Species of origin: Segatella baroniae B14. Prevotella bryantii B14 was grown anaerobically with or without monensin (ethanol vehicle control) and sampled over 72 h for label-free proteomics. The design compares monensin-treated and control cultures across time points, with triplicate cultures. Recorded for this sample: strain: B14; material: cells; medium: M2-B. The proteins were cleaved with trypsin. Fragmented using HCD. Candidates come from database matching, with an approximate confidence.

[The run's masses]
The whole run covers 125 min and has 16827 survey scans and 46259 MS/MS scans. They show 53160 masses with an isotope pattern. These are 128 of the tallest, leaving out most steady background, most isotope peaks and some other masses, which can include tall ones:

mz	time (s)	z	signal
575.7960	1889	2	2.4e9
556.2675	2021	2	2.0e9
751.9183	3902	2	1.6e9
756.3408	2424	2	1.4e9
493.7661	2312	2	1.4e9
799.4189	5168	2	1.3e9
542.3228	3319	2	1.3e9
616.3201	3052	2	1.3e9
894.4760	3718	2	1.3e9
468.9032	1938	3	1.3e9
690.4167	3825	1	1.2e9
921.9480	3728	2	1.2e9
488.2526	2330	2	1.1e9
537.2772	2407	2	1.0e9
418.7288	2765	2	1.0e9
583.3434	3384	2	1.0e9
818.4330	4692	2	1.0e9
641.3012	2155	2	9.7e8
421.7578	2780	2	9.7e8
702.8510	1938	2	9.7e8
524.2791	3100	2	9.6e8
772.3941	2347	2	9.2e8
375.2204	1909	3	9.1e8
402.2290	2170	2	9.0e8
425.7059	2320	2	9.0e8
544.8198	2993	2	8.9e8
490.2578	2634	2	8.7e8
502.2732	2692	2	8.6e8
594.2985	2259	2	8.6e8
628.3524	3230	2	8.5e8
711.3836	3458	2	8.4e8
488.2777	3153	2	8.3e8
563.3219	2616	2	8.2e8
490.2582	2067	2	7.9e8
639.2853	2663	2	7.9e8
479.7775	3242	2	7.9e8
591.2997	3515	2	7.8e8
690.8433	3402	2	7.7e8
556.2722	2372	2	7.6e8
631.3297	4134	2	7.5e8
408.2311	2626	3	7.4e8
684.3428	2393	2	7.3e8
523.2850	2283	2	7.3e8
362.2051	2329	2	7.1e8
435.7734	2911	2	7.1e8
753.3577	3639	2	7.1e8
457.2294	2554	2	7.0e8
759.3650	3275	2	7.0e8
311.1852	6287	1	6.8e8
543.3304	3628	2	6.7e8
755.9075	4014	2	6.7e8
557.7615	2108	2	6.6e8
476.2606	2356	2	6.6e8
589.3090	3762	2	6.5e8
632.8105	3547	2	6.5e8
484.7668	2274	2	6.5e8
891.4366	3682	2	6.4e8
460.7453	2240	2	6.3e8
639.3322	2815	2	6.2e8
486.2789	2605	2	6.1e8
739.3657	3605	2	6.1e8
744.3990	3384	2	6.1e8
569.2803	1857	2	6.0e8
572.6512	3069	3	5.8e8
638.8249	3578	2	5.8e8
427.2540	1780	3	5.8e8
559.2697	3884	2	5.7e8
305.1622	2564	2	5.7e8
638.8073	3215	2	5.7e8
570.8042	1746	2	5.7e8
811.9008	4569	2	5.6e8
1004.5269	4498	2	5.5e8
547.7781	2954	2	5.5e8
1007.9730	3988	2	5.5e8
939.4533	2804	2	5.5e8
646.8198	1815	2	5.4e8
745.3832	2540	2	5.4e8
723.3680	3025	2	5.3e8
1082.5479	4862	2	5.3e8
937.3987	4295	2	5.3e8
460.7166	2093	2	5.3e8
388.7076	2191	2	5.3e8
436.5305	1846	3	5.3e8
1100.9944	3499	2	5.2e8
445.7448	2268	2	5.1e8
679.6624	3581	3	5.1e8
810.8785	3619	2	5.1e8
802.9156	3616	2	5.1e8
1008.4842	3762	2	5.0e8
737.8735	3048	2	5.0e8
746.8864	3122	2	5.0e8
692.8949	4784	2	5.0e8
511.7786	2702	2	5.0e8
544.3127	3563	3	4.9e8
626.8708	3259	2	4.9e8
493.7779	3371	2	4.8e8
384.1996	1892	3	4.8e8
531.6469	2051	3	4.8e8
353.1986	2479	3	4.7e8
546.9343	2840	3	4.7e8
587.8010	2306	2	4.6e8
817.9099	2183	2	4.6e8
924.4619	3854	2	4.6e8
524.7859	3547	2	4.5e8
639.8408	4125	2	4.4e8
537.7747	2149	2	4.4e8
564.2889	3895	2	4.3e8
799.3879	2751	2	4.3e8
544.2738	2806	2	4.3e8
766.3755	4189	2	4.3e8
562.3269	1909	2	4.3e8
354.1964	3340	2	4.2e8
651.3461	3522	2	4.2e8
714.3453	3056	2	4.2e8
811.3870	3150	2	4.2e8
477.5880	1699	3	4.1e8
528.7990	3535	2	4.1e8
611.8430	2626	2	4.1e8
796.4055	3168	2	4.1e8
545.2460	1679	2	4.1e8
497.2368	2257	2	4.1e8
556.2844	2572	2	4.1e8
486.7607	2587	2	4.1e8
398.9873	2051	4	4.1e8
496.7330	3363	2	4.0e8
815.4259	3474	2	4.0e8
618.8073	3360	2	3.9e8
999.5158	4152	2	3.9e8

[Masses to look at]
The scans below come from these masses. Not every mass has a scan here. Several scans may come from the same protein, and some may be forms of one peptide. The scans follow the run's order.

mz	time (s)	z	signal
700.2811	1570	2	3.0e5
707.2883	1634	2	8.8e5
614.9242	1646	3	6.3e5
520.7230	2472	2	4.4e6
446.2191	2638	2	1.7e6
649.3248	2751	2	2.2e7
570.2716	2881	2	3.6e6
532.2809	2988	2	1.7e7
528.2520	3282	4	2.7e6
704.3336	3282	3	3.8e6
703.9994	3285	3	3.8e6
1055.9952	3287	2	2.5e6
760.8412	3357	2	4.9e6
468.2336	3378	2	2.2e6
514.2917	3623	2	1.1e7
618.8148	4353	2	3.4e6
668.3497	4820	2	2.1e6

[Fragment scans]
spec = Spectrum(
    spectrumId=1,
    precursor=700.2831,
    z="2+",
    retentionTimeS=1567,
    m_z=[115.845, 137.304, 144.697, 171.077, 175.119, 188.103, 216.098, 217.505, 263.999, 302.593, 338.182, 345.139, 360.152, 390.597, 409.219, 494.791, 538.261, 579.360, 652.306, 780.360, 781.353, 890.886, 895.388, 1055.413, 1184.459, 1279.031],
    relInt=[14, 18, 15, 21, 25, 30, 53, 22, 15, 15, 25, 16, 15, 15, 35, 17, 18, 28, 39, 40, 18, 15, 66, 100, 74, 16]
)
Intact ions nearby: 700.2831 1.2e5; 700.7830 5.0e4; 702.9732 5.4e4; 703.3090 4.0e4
Possible peptides:
1. NTEC[Carbamidomethyl]DQNEAYR | confident, 99%
From: Putative lipoprotein (PBR_0910, D8DVB0, Segatella baroniae)
Peaks accounted for:
1055.413  y(8)
1184.459  y(9)
895.388  y(7)
216.098  b(2)
780.360  y(6)
652.306  y(5)
409.219  y(3)
188.103  a(2)
175.119  y(1)
338.182  y(2)
538.261  y(4)
345.139  b(3)

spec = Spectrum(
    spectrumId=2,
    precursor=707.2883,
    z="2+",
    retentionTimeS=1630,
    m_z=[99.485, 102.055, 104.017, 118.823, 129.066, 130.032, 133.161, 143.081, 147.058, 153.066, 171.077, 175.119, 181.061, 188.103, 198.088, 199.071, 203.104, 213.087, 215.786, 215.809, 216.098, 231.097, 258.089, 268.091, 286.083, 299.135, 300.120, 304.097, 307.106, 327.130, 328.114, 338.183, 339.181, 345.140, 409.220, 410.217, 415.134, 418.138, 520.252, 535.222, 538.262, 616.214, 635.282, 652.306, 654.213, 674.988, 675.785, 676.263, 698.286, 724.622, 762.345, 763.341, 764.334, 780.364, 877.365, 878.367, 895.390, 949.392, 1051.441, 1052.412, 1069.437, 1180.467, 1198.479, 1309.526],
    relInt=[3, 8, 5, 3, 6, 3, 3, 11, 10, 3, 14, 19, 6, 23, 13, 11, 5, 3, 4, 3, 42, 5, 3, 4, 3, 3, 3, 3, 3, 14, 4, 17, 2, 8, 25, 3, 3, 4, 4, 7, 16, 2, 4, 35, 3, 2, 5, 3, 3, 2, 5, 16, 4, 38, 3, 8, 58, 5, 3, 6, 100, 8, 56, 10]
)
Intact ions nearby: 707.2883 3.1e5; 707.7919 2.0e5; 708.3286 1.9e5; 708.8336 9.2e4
Against scan 1, this peptide measures about 14.01 Da heavier. The peaks in common include that scan's b(3), y(1), y(2), y(3), y(4), y(5), y(6) and y(7). Shifted by that mass: that scan's y(8) to 1069.437, y(9) to 1198.479.
Possible peptides:
1. NTEC[Propionamide]DQNEAYR | fairly confident, 90%
From: Putative lipoprotein (PBR_0910, D8DVB0, Segatella baroniae)
Peaks accounted for:
1069.437  y(8)
895.390  y(7)
1198.479  y(9)
216.098  b(2)
780.364  y(6)
652.306  y(5)
409.220  y(3)
188.103  a(2)
175.119  y(1)
338.183  y(2)
763.341  y(6)-NH3
538.262  y(4)
327.130  b(3)-H2O
198.088  b(2)-H2O
199.071  b(2)-NH3
878.367  y(7)-NH3
1180.467  y(9)-H2O
102.055  Imm-E
345.140  b(3)
535.222  y(8)++
1052.412  y(8)-NH3
203.104  TE-CO internal
231.097  TE internal
328.114  b(3)-NH3
418.138  C[Propionamide]DQ internal
635.282  y(5)-NH3
520.252  y(4)-H2O
286.083  EC[Propionamide]-H2O internal
304.097  EC[Propionamide] internal
213.087  TE-H2O internal
698.286  parent-H2O++

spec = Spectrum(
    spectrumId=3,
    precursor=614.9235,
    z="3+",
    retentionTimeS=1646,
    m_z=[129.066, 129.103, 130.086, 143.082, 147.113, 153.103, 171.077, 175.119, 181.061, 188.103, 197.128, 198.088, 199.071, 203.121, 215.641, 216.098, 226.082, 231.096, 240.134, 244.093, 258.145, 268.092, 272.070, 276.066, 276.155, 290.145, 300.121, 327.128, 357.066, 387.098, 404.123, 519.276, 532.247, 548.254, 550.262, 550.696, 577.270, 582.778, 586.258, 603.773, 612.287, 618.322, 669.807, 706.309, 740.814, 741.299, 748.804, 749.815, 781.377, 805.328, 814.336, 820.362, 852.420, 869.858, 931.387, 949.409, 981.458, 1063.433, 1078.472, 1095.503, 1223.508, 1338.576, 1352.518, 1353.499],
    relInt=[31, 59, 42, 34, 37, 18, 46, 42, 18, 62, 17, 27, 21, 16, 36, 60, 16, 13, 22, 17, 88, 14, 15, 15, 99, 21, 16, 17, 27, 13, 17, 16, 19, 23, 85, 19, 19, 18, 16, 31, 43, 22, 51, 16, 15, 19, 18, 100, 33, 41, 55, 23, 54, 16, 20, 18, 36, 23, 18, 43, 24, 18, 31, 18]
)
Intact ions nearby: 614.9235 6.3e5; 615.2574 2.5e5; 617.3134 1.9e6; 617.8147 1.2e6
Compared with scan 1, this peptide measures about 443.20 Da heavier. The peaks in common include that scan's b(2). Shifted by that mass: that scan's y(1) to 618.322 (y(5) here), y(2) to 781.377 (y(6) here), y(3) to 852.420 (y(7) here), y(4) to 981.458 (y(8) here), y(5) to 1095.503 (y(9) here).
Possible peptides:
1. NTEC[Carbamidomethyl]DQNEAYRADEK | confident, 99%
From: Putative lipoprotein (PBR_0910, D8DVB0, Segatella baroniae)
Peaks accounted for:
749.815  y(12)++
276.155  y(2)
258.145  y(2)-H2O
188.103  a(2)
216.098  b(2)
129.103  y(1)-H2O
814.336  y(13)++
852.420  y(7)
669.807  y(11)++
1095.503  y(9)
612.287  y(10)++
130.086  y(1)-NH3
805.328  y(13)-H2O++
147.113  y(1)
981.458  y(8)
781.377  y(6)
603.773  y(10)-NH3++
198.088  b(2)-H2O
548.254  y(9)++
618.322  y(5)
199.071  b(2)-NH3
741.299  y(12)-NH3++
1338.576  y(11)
1078.472  y(9)-NH3
404.123  C[Carbamidomethyl]DQ internal
327.128  b(3)-H2O
244.093  DQ internal
276.066  C[Carbamidomethyl]D internal
740.814  y(12)-H2O++
231.096  TE internal

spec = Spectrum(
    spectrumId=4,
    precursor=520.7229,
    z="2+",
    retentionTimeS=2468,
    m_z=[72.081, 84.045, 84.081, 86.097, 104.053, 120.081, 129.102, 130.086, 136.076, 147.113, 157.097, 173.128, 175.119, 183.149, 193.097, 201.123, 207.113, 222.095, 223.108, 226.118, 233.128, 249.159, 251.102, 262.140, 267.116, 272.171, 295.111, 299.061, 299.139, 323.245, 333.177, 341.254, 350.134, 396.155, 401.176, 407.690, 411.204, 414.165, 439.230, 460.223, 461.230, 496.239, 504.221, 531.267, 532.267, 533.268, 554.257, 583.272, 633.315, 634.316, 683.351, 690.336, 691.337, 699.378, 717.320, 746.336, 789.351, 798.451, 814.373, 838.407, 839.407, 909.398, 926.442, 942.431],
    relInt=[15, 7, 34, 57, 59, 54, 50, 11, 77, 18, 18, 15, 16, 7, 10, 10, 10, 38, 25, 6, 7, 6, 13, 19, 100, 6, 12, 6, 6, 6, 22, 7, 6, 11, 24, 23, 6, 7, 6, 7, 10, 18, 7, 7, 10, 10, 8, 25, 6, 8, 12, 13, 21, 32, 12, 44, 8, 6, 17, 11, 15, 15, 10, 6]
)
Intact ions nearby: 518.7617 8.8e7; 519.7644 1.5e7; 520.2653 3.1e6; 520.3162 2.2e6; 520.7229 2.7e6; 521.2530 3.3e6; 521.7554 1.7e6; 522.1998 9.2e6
Possible peptides:
1. MYYSYADK | confident, 99%
From: Glycoside hydrolase, family 43 (PBR_1459, D8DTH5, Segatella baroniae)
Peaks accounted for:
267.116  a(2)
136.076  Imm-Y
104.053  Imm-M
129.102  y(1)-H2O
746.336  y(6)
84.081  Imm-K-NH3
583.272  y(5)
333.177  y(3)
262.140  y(2)
147.113  y(1)
496.239  y(4)
909.398  y(7)
295.111  b(2)
130.086  y(1)-NH3
396.155  YYS-H2O internal
414.165  YYS internal
350.134  YAD internal
Probable second peptide in the scan: VGAPYDTYR, 2+, precursor 521.25. Ions: b(2) 157.097, y(1) 175.119, y(3) 439.230, y(4) 554.257, y(5) 717.320, y(6) 814.373, y(8) 942.431

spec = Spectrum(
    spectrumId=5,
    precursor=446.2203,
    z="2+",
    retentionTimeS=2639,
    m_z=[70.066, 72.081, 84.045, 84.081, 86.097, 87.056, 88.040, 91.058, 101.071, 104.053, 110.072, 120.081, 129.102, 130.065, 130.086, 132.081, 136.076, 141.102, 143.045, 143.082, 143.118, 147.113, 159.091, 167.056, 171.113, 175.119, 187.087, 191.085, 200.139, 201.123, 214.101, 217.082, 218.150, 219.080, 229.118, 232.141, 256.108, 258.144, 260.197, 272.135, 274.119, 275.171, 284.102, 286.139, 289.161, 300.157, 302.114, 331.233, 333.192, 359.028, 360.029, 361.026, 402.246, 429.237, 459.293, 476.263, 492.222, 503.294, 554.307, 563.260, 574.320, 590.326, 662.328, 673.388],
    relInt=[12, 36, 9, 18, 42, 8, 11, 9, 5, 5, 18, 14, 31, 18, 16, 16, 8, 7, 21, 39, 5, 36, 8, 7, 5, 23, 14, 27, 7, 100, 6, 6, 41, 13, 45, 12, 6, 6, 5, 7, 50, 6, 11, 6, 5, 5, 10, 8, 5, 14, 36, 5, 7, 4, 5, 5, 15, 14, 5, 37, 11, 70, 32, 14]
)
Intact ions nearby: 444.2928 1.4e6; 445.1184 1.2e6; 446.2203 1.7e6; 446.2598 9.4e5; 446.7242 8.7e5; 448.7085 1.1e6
Possible peptides:
1. DWSTINR | fairly confident, 90%
From: Glycoside hydrolase, family 43 (PBR_1459, D8DTH5, Segatella baroniae)
Peaks accounted for:
590.326  y(5)
274.119  a(2)
86.097  Imm-L/I
175.119  y(1)
503.294  y(4)
284.102  b(2)-H2O
88.040  a(1)
302.114  b(2)
159.091  Imm-W
87.056  Imm-N
402.246  y(3)
272.135  y(2)-NH3
289.161  y(2)

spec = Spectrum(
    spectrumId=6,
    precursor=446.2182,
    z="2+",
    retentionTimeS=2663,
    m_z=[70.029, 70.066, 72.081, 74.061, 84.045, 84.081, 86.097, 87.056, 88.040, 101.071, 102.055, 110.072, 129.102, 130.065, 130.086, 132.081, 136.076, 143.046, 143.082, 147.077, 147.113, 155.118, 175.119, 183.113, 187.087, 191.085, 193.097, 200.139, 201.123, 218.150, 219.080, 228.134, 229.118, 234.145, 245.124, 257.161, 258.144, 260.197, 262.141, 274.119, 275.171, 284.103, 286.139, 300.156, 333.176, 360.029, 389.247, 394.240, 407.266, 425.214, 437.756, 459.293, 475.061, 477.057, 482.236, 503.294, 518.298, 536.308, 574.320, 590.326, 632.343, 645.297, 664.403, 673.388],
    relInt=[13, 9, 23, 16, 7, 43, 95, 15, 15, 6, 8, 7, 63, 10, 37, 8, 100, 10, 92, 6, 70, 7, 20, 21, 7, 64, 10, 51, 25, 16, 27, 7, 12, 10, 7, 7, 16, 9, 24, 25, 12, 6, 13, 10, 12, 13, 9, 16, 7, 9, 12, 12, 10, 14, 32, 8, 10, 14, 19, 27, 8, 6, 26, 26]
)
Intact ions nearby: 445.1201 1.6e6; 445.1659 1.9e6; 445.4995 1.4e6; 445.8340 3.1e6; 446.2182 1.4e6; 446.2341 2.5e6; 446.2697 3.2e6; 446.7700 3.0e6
The same precursor as scan 5 and at about the same time. Shared peaks include that scan's y(1), y(4) and y(5).
Possible peptides:
1. DWSTINR | tentative, 55%
2. QMENNKK | doubtful, 5%
From: Glycoside hydrolase, family 43 (PBR_1459, D8DTH5, Segatella baroniae), if the peptide is right
Fragments explained for the first candidate:
86.097  Imm-L/I
590.326  y(5)
274.119  a(2)
175.119  y(1)
74.061  Imm-T
88.040  a(1)
87.056  Imm-N
503.294  y(4)
284.103  b(2)-H2O
Probable second peptide in the scan: NLKEFIK, 2+, precursor 446.27. Ions: y(1) 147.113, b(2) 228.134, y(2) 260.197, y(3) 407.266, y(4) 536.308, b(5) 632.343, y(5) 664.403

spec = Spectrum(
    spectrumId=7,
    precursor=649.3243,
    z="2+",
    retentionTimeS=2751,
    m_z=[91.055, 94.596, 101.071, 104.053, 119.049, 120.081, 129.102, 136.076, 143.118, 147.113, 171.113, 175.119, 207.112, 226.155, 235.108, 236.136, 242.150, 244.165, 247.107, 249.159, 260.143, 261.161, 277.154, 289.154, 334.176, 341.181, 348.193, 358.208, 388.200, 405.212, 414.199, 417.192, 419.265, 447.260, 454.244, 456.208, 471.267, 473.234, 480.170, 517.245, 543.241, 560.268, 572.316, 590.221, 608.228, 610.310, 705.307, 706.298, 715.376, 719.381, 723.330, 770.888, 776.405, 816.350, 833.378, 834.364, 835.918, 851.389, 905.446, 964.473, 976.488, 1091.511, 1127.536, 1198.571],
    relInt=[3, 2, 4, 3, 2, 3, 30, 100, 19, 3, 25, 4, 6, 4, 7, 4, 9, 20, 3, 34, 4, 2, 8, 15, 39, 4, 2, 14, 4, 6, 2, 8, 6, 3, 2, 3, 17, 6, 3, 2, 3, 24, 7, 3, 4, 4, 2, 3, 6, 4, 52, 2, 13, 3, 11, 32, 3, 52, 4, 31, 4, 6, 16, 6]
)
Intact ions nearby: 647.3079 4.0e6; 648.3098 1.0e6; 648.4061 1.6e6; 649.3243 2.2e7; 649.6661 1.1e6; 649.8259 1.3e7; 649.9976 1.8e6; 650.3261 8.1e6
Possible peptides:
1. VAYIQYSDNPK | confident, 99%
From: Glycoside hydrolase, family 43 (PBR_1459, D8DTH5, Segatella baroniae)
Peaks accounted for:
136.076  Imm-Y
723.330  y(6)
851.389  y(7)
334.176  b(3)
249.159  YI-CO internal
834.364  y(7)-NH3
964.473  y(8)
129.102  y(1)-H2O
171.113  b(2)
560.268  y(5)
244.165  y(2)
143.118  a(2)
1127.536  y(9)
358.208  y(3)
833.378  y(7)-H2O
242.150  IQ internal
277.154  YI internal
417.192  y(7)-H2O++
235.108  AY internal
1198.571  y(10)
405.212  YIQ internal
473.234  y(4)
419.265  a(4)
207.112  AY-CO internal
101.071  Imm-Q
226.155  y(2)-H2O
341.181  y(3)-NH3
147.113  y(1)
543.241  y(5)-NH3
447.260  b(4)
480.170  YSDN internal
456.208  y(4)-NH3
706.298  y(6)-NH3
348.193  AYI internal

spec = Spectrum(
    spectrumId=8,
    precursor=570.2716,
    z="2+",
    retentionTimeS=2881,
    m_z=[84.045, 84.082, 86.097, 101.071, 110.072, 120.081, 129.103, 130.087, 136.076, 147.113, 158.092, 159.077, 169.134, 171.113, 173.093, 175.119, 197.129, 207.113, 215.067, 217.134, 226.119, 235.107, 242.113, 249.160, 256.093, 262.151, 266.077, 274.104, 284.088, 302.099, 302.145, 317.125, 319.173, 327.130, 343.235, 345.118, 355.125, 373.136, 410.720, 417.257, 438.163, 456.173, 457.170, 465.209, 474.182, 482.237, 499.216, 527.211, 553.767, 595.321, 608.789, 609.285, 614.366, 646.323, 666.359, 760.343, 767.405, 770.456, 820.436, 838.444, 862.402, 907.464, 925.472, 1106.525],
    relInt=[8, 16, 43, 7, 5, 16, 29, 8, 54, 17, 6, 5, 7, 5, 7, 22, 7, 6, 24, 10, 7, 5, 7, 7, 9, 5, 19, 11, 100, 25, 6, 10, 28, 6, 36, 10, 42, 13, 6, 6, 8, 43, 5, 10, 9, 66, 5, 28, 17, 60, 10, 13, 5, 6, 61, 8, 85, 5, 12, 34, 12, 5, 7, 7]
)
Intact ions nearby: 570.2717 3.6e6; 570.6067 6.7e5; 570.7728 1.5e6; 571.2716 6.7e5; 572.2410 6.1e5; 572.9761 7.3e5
Possible peptides:
1. GEWTAYAVSR | leaning, 70%
From: Glycoside hydrolase, family 43 (PBR_1459, D8DTH5, Segatella baroniae), if the peptide is right
Peaks accounted for:
767.405  y(7)
666.359  y(6)
595.321  y(5)
136.076  Imm-Y
175.119  y(1)
84.045  Imm-E-H2O
158.092  y(1)-NH3
262.151  y(2)
159.077  a(2)

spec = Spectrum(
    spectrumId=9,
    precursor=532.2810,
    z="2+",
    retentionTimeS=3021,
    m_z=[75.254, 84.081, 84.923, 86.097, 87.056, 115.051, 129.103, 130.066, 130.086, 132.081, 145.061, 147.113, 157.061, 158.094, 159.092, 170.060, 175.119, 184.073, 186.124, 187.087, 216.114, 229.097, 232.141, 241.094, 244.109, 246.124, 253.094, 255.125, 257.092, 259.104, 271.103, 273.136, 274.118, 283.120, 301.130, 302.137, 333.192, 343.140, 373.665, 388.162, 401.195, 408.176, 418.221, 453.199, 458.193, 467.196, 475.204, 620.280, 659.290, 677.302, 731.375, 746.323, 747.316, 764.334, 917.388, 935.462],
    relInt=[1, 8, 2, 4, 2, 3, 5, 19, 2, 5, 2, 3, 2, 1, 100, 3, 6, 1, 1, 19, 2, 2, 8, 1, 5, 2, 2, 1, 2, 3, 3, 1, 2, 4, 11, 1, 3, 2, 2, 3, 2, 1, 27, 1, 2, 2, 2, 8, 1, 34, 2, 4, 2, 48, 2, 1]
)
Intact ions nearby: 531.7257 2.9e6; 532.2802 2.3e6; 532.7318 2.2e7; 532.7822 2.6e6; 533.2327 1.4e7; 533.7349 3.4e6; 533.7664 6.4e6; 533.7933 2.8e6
Possible peptides:
1. KGFDSPVWK | confident, 99%
From: Putative lipoprotein (PBR_0910, D8DVB0, Segatella baroniae)
Peaks accounted for:
159.092  Imm-W
84.081  Imm-K-NH3
129.103  y(1)-H2O
147.113  y(1)
333.192  b(3)
731.375  b(7)
130.086  y(1)-NH3
186.124  b(2)
935.462  y(8)
Probable second peptide in the scan: GGWSGSDWGR, 2+, precursor 532.73. Ions: b(2) 115.051, y(1) 175.119, y(2) 232.141, b(3) 301.130, b(4) 388.162, y(3) 418.221, y(5) 620.280, y(6) 677.302, y(7) 764.334

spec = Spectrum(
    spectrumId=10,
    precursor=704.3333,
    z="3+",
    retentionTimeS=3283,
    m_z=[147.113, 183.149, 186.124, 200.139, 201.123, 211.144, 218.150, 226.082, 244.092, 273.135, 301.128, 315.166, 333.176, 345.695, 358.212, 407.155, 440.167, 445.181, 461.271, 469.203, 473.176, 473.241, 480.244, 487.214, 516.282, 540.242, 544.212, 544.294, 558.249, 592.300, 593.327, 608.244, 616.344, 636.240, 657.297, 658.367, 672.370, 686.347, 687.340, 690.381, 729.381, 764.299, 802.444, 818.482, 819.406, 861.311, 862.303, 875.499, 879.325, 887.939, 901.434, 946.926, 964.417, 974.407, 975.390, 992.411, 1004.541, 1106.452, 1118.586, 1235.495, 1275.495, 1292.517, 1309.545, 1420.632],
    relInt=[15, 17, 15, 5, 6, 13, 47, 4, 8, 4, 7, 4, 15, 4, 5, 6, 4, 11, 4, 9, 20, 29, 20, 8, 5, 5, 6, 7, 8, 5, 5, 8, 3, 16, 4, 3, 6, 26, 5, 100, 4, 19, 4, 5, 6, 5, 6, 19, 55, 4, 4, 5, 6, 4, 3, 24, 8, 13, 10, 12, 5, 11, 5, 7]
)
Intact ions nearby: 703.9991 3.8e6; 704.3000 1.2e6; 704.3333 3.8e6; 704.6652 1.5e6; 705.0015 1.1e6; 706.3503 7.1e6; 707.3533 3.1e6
Possible peptides:
1. DGYHYQDINEGKPIFDAK via the M+1 peak | confident, 99%
From: Glycoside hydrolase, family 43 (PBR_1459, D8DTH5, Segatella baroniae)
Peaks accounted for:
690.381  y(6)
879.325  b(7)
218.150  y(2)
473.241  PIFD internal
992.411  b(8)
473.176  b(4)
480.244  y(4)
764.299  b(6)
875.499  y(8)
183.149  PI-CO internal
636.240  b(5)
147.113  y(1)
333.176  y(3)
186.124  GK internal
1106.452  b(9)
211.144  PI internal
1235.495  b(10)
1292.517  b(11)
445.181  a(4)
1118.586  y(10)
608.244  a(5)
244.092  QD internal
1004.541  y(9)
301.128  YH internal
672.370  y(6)-H2O
201.123  y(2)-NH3
819.406  y(14)++
964.417  a(8)
407.155  YQD internal
862.303  b(7)-NH3
544.212  HYQD internal
593.327  y(5)
200.139  y(2)-H2O
358.212  PIF internal
946.926  b(16)++
818.482  y(7)
1275.495  b(11)-NH3
861.311  b(7)-H2O
592.300  y(15)+++
315.166  y(3)-H2O
440.167  b(7)++
887.939  y(15)++
974.407  b(8)-H2O
345.695  y(6)++
273.135  YH-CO internal
975.390  b(8)-NH3

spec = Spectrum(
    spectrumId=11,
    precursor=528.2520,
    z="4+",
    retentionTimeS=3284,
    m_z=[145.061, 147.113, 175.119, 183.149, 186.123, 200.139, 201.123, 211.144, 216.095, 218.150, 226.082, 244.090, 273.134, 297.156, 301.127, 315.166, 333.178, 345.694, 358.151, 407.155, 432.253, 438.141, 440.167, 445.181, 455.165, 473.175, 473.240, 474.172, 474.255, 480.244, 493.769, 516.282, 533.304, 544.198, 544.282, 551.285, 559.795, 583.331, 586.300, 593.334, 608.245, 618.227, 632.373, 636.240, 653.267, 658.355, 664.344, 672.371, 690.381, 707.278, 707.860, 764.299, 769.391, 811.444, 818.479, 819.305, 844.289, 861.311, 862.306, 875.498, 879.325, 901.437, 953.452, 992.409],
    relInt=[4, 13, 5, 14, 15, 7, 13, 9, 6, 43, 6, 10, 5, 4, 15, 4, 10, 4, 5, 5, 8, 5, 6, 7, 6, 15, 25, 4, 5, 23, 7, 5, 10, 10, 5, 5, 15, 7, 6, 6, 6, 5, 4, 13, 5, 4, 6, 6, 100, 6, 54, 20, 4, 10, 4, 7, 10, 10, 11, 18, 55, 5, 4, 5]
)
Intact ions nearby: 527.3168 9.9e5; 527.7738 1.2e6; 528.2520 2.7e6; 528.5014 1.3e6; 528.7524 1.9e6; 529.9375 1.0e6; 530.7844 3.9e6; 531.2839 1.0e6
Possible peptides:
1. DGYHYQDINEGKPIFDAK | confident, 99%
From: Glycoside hydrolase, family 43 (PBR_1459, D8DTH5, Segatella baroniae)
Peaks accounted for:
690.381  y(6)
879.325  b(7)
218.150  y(2)
473.240  PIFD internal
480.244  y(4)
764.299  b(6)
875.498  y(8)
473.175  b(4)
186.123  GK internal
559.795  y(10)++
301.127  YH internal
183.149  PI-CO internal
201.123  y(2)-NH3
636.240  b(5)
147.113  y(1)
862.306  b(7)-NH3
333.178  y(3)
244.090  QD internal
861.311  b(7)-H2O
211.144  PI internal
200.139  y(2)-H2O
493.769  y(9)-H2O++
445.181  a(4)
455.165  b(4)-H2O
672.371  y(6)-H2O
593.334  y(5)
440.167  b(7)++
608.245  a(5)
618.227  b(5)-H2O
358.151  GYH internal
273.134  YH-CO internal
551.285  y(10)-NH3++
992.409  b(8)
407.155  YQD internal
145.061  a(2)
345.694  y(6)++
315.166  y(3)-H2O
818.479  y(7)

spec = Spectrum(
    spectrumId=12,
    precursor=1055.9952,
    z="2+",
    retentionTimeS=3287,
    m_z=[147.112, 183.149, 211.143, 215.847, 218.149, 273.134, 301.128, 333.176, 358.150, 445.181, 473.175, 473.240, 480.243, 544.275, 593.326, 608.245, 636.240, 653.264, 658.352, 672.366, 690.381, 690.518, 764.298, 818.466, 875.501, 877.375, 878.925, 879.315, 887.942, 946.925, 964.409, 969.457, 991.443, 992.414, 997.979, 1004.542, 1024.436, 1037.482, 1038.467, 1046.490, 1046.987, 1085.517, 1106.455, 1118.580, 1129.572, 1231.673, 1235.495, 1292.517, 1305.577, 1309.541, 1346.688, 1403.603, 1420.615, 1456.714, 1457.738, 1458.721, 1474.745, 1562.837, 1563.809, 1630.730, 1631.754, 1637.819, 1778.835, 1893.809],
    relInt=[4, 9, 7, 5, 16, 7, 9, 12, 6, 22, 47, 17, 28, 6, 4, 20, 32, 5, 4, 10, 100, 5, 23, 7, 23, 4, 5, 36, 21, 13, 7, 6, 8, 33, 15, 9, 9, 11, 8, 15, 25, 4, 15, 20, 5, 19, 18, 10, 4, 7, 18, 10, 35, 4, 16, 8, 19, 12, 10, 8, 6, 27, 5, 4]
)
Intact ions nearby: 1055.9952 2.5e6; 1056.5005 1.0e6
Possible peptides:
1. DGYHYQDINEGKPIFDAK via the M+1 peak | confident, 99%
From: Glycoside hydrolase, family 43 (PBR_1459, D8DTH5, Segatella baroniae)
Peaks accounted for:
690.381  y(6)
473.175  b(4)
879.315  b(7)
1420.615  b(12)
992.414  b(8)
636.240  b(5)
480.243  y(4)
1637.819  y(14)
1046.987  parent-NH3++
764.298  b(6)
875.501  y(8)
445.181  a(4)
887.942  y(15)++
608.245  a(5)
1118.580  y(10)
1474.745  y(13)
1231.673  y(11)
1346.688  y(12)
1235.495  b(10)
473.240  PIFD internal
218.149  y(2)
1457.738  y(13)-NH3
997.979  y(17)++
1046.490  parent-H2O++
1106.455  b(9)
946.925  b(16)++
333.176  y(3)
1292.517  b(11)
1403.603  b(12)-NH3
672.366  y(6)-H2O
1004.542  y(9)
183.149  PI-CO internal
301.128  YH internal
1630.730  b(14)
964.409  a(8)
818.466  y(7)
211.143  PI internal
273.134  YH-CO internal
969.457  y(16)++
358.150  GYH internal
544.275  PIFDA internal
878.925  y(15)-H2O++
147.112  y(1)
593.326  y(5)
1456.714  y(13)-H2O

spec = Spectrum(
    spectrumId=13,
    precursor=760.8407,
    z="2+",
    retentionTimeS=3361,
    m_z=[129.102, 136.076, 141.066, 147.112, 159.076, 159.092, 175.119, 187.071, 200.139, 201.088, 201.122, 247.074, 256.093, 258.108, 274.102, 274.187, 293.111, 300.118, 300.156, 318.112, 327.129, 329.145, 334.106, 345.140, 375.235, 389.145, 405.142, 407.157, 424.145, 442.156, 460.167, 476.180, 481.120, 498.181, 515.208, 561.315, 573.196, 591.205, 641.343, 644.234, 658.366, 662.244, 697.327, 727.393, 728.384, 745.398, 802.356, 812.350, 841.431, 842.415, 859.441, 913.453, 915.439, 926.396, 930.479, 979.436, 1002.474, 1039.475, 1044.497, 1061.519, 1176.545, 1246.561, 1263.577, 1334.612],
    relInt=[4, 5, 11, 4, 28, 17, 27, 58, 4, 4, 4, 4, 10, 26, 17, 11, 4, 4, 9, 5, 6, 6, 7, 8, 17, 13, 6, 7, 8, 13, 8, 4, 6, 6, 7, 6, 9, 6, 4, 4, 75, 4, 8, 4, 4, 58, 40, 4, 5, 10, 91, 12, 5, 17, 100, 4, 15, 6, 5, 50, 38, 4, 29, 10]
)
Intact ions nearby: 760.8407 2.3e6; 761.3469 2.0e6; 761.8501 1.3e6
Possible peptides:
1. GEASDMANSPWTVR | confident, 99%
From: Putative lipoprotein (PBR_0910, D8DVB0, Segatella baroniae)
Peaks accounted for:
930.479  y(8)
859.441  y(7)
658.366  y(5)
187.071  b(2)
745.398  y(6)
1061.519  y(9)
1176.545  y(10)
1263.577  y(11)
159.076  a(2)
175.119  y(1)
258.108  b(3)
159.092  Imm-W
274.102  ASD internal
375.235  y(3)
442.156  b(5)-H2O
913.453  y(8)-NH3
274.187  y(2)
1334.612  y(12)
256.093  ASD-H2O internal
842.415  y(7)-NH3
573.196  b(6)-H2O
460.167  b(5)
345.140  b(4)
334.106  SDM internal
327.129  b(4)-H2O
591.205  b(6)
561.315  y(4)
405.142  ASDM internal
841.431  y(7)-H2O
1044.497  y(9)-NH3
318.112  DMA internal
641.343  y(5)-NH3
201.122  TV internal
247.074  DM internal
644.234  b(7)-H2O
727.393  y(6)-H2O
201.088  EA internal
662.244  b(7)
1246.561  y(11)-NH3

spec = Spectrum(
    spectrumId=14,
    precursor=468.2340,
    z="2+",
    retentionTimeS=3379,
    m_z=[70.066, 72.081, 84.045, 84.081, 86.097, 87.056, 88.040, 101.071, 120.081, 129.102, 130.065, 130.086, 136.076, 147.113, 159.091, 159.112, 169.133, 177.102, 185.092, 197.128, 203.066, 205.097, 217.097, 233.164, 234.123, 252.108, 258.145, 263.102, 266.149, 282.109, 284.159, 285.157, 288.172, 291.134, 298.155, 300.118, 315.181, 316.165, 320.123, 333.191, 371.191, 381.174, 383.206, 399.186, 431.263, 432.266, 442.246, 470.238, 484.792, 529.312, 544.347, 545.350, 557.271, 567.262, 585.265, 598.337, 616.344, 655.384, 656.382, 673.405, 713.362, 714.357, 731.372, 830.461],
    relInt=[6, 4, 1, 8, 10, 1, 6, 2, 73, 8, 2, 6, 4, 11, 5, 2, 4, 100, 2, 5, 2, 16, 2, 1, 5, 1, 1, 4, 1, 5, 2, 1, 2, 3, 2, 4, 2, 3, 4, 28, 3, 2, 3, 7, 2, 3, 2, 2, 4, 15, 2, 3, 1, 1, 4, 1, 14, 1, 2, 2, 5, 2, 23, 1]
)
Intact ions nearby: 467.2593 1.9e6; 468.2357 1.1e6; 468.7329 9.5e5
Possible peptides:
1. GFDSPVWK | confident, 99%
From: Putative lipoprotein (PBR_0910, D8DVB0, Segatella baroniae)
Peaks accounted for:
177.102  a(2)
120.081  Imm-F
333.191  y(2)
731.372  y(6)
205.097  b(2)
529.312  y(4)
616.344  y(5)
147.113  y(1)
129.102  y(1)-H2O
84.081  Imm-K-NH3
399.186  DSPV internal
88.040  Imm-D
70.066  Imm-P
130.086  y(1)-NH3
159.091  Imm-W
282.109  DSP-H2O internal
197.128  PV internal
713.362  y(6)-H2O
263.102  FD internal
72.081  Imm-V
300.118  DSP internal
169.133  PV-CO internal
585.265  b(6)-H2O
320.123  b(3)
316.165  y(2)-NH3
383.206  PVW internal
284.159  SPV internal
203.066  DS internal
315.181  y(2)-H2O
185.092  SP internal
470.238  SPVW internal
598.337  y(5)-H2O
266.149  SPV-H2O internal

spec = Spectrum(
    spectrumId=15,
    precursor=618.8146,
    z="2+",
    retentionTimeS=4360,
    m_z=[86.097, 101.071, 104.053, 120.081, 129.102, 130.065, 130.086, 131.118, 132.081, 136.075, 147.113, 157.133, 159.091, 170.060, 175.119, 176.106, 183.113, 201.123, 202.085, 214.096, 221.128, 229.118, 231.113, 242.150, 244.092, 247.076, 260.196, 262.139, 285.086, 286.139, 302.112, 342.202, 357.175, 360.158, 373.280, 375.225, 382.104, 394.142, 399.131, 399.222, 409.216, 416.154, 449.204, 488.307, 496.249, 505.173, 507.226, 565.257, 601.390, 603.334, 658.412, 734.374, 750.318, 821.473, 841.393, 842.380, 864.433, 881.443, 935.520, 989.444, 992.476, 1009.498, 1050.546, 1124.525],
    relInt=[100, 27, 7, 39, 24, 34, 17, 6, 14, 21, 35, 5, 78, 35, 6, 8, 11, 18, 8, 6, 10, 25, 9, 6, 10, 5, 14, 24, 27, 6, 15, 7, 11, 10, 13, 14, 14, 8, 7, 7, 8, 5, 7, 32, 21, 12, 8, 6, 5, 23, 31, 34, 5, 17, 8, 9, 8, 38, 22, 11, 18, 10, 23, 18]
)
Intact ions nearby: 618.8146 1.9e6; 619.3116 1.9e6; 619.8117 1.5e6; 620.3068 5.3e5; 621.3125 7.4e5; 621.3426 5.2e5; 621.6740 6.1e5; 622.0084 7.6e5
Possible peptides:
1. WDNYGIDLLK | confident, 99%
From: Glycoside hydrolase, family 43 (PBR_1459, D8DTH5, Segatella baroniae)
Peaks accounted for:
86.097  Imm-L/I
159.091  Imm-W
147.113  y(1)
488.307  y(4)
658.412  y(6)
129.102  y(1)-H2O
1050.546  y(9)
935.520  y(8)
136.075  Imm-Y
821.473  y(7)
130.086  y(1)-NH3
302.112  b(2)
260.196  y(2)
373.280  y(3)
399.222  GIDL internal
399.131  b(3)-NH3
449.204  YGID internal
342.202  IDL internal
286.139  GID internal
601.390  y(5)
416.154  b(3)
Probable second peptide in the scan: LDQFMDLIDK, 2+, precursor 619.31. Ions: b(2) 229.118, y(2) 262.139, b(3) 357.175, y(3) 375.225, y(5) 603.334, y(6) 734.374, y(7) 881.443, y(8) 1009.498, y(9) 1124.525

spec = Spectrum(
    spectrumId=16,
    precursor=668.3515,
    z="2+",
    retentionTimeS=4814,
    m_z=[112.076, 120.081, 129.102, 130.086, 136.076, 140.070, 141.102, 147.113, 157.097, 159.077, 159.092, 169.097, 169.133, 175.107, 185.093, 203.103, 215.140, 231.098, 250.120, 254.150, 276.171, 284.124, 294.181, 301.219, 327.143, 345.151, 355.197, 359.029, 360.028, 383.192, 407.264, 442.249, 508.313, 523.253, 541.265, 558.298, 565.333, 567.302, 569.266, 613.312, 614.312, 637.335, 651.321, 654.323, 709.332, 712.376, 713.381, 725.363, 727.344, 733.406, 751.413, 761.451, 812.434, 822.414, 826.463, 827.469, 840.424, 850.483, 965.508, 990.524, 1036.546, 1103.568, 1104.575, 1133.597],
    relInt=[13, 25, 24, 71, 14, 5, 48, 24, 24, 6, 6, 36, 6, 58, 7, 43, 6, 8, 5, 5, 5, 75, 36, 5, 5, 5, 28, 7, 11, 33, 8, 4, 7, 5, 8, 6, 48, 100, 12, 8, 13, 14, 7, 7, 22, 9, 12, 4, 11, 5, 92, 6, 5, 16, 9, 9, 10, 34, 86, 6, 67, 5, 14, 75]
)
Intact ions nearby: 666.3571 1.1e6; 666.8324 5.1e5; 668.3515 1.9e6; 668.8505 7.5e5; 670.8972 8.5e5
Possible peptides: no peptide assigned

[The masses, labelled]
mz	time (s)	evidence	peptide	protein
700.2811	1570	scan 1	NTEC[Carbamidomethyl]DQNEAYR	Putative lipoprotein (D8DVB0)
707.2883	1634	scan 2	NTEC[Propionamide]DQNEAYR	Putative lipoprotein (D8DVB0)
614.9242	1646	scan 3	NTEC[Carbamidomethyl]DQNEAYRADEK	Putative lipoprotein (D8DVB0)
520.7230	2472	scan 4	MYYSYADK	Glycoside hydrolase, family 43 (D8DTH5)
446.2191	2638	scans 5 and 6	DWSTINR	Glycoside hydrolase, family 43 (D8DTH5)
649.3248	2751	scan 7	VAYIQYSDNPK	Glycoside hydrolase, family 43 (D8DTH5)
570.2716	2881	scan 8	GEWTAYAVSR (uncertain)	Glycoside hydrolase, family 43 (D8DTH5), if the peptide is right
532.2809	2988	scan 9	KGFDSPVWK	Putative lipoprotein (D8DVB0)
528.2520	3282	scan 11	DGYHYQDINEGKPIFDAK	Glycoside hydrolase, family 43 (D8DTH5)
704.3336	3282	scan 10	DGYHYQDINEGKPIFDAK via the M+1 peak	Glycoside hydrolase, family 43 (D8DTH5)
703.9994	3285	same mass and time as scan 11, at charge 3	DGYHYQDINEGKPIFDAK	Glycoside hydrolase, family 43 (D8DTH5)
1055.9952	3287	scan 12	DGYHYQDINEGKPIFDAK via the M+1 peak	Glycoside hydrolase, family 43 (D8DTH5)
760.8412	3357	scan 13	GEASDMANSPWTVR	Putative lipoprotein (D8DVB0)
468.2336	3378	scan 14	GFDSPVWK	Putative lipoprotein (D8DVB0)
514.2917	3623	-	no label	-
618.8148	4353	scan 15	WDNYGIDLLK	Glycoside hydrolase, family 43 (D8DTH5)
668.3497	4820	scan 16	no label	-

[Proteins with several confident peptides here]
- Scans 1, 2, 3, 9, 13 and 14: 5 peptides of Putative lipoprotein (PBR_0910, D8DVB0, Segatella baroniae). These scans cover residues 547-555, 594-607 and 628-642 of its 642 residues.
- Scans 4, 5, 7, 10, 11, 12 and 15: 5 peptides of Glycoside hydrolase, family 43 (PBR_1459, D8DTH5, Segatella baroniae). These scans cover residues 31-48, 86-95, 127-133, 172-179 and 269-279 of its 330 residues. Scans 6 and 8 may belong here too.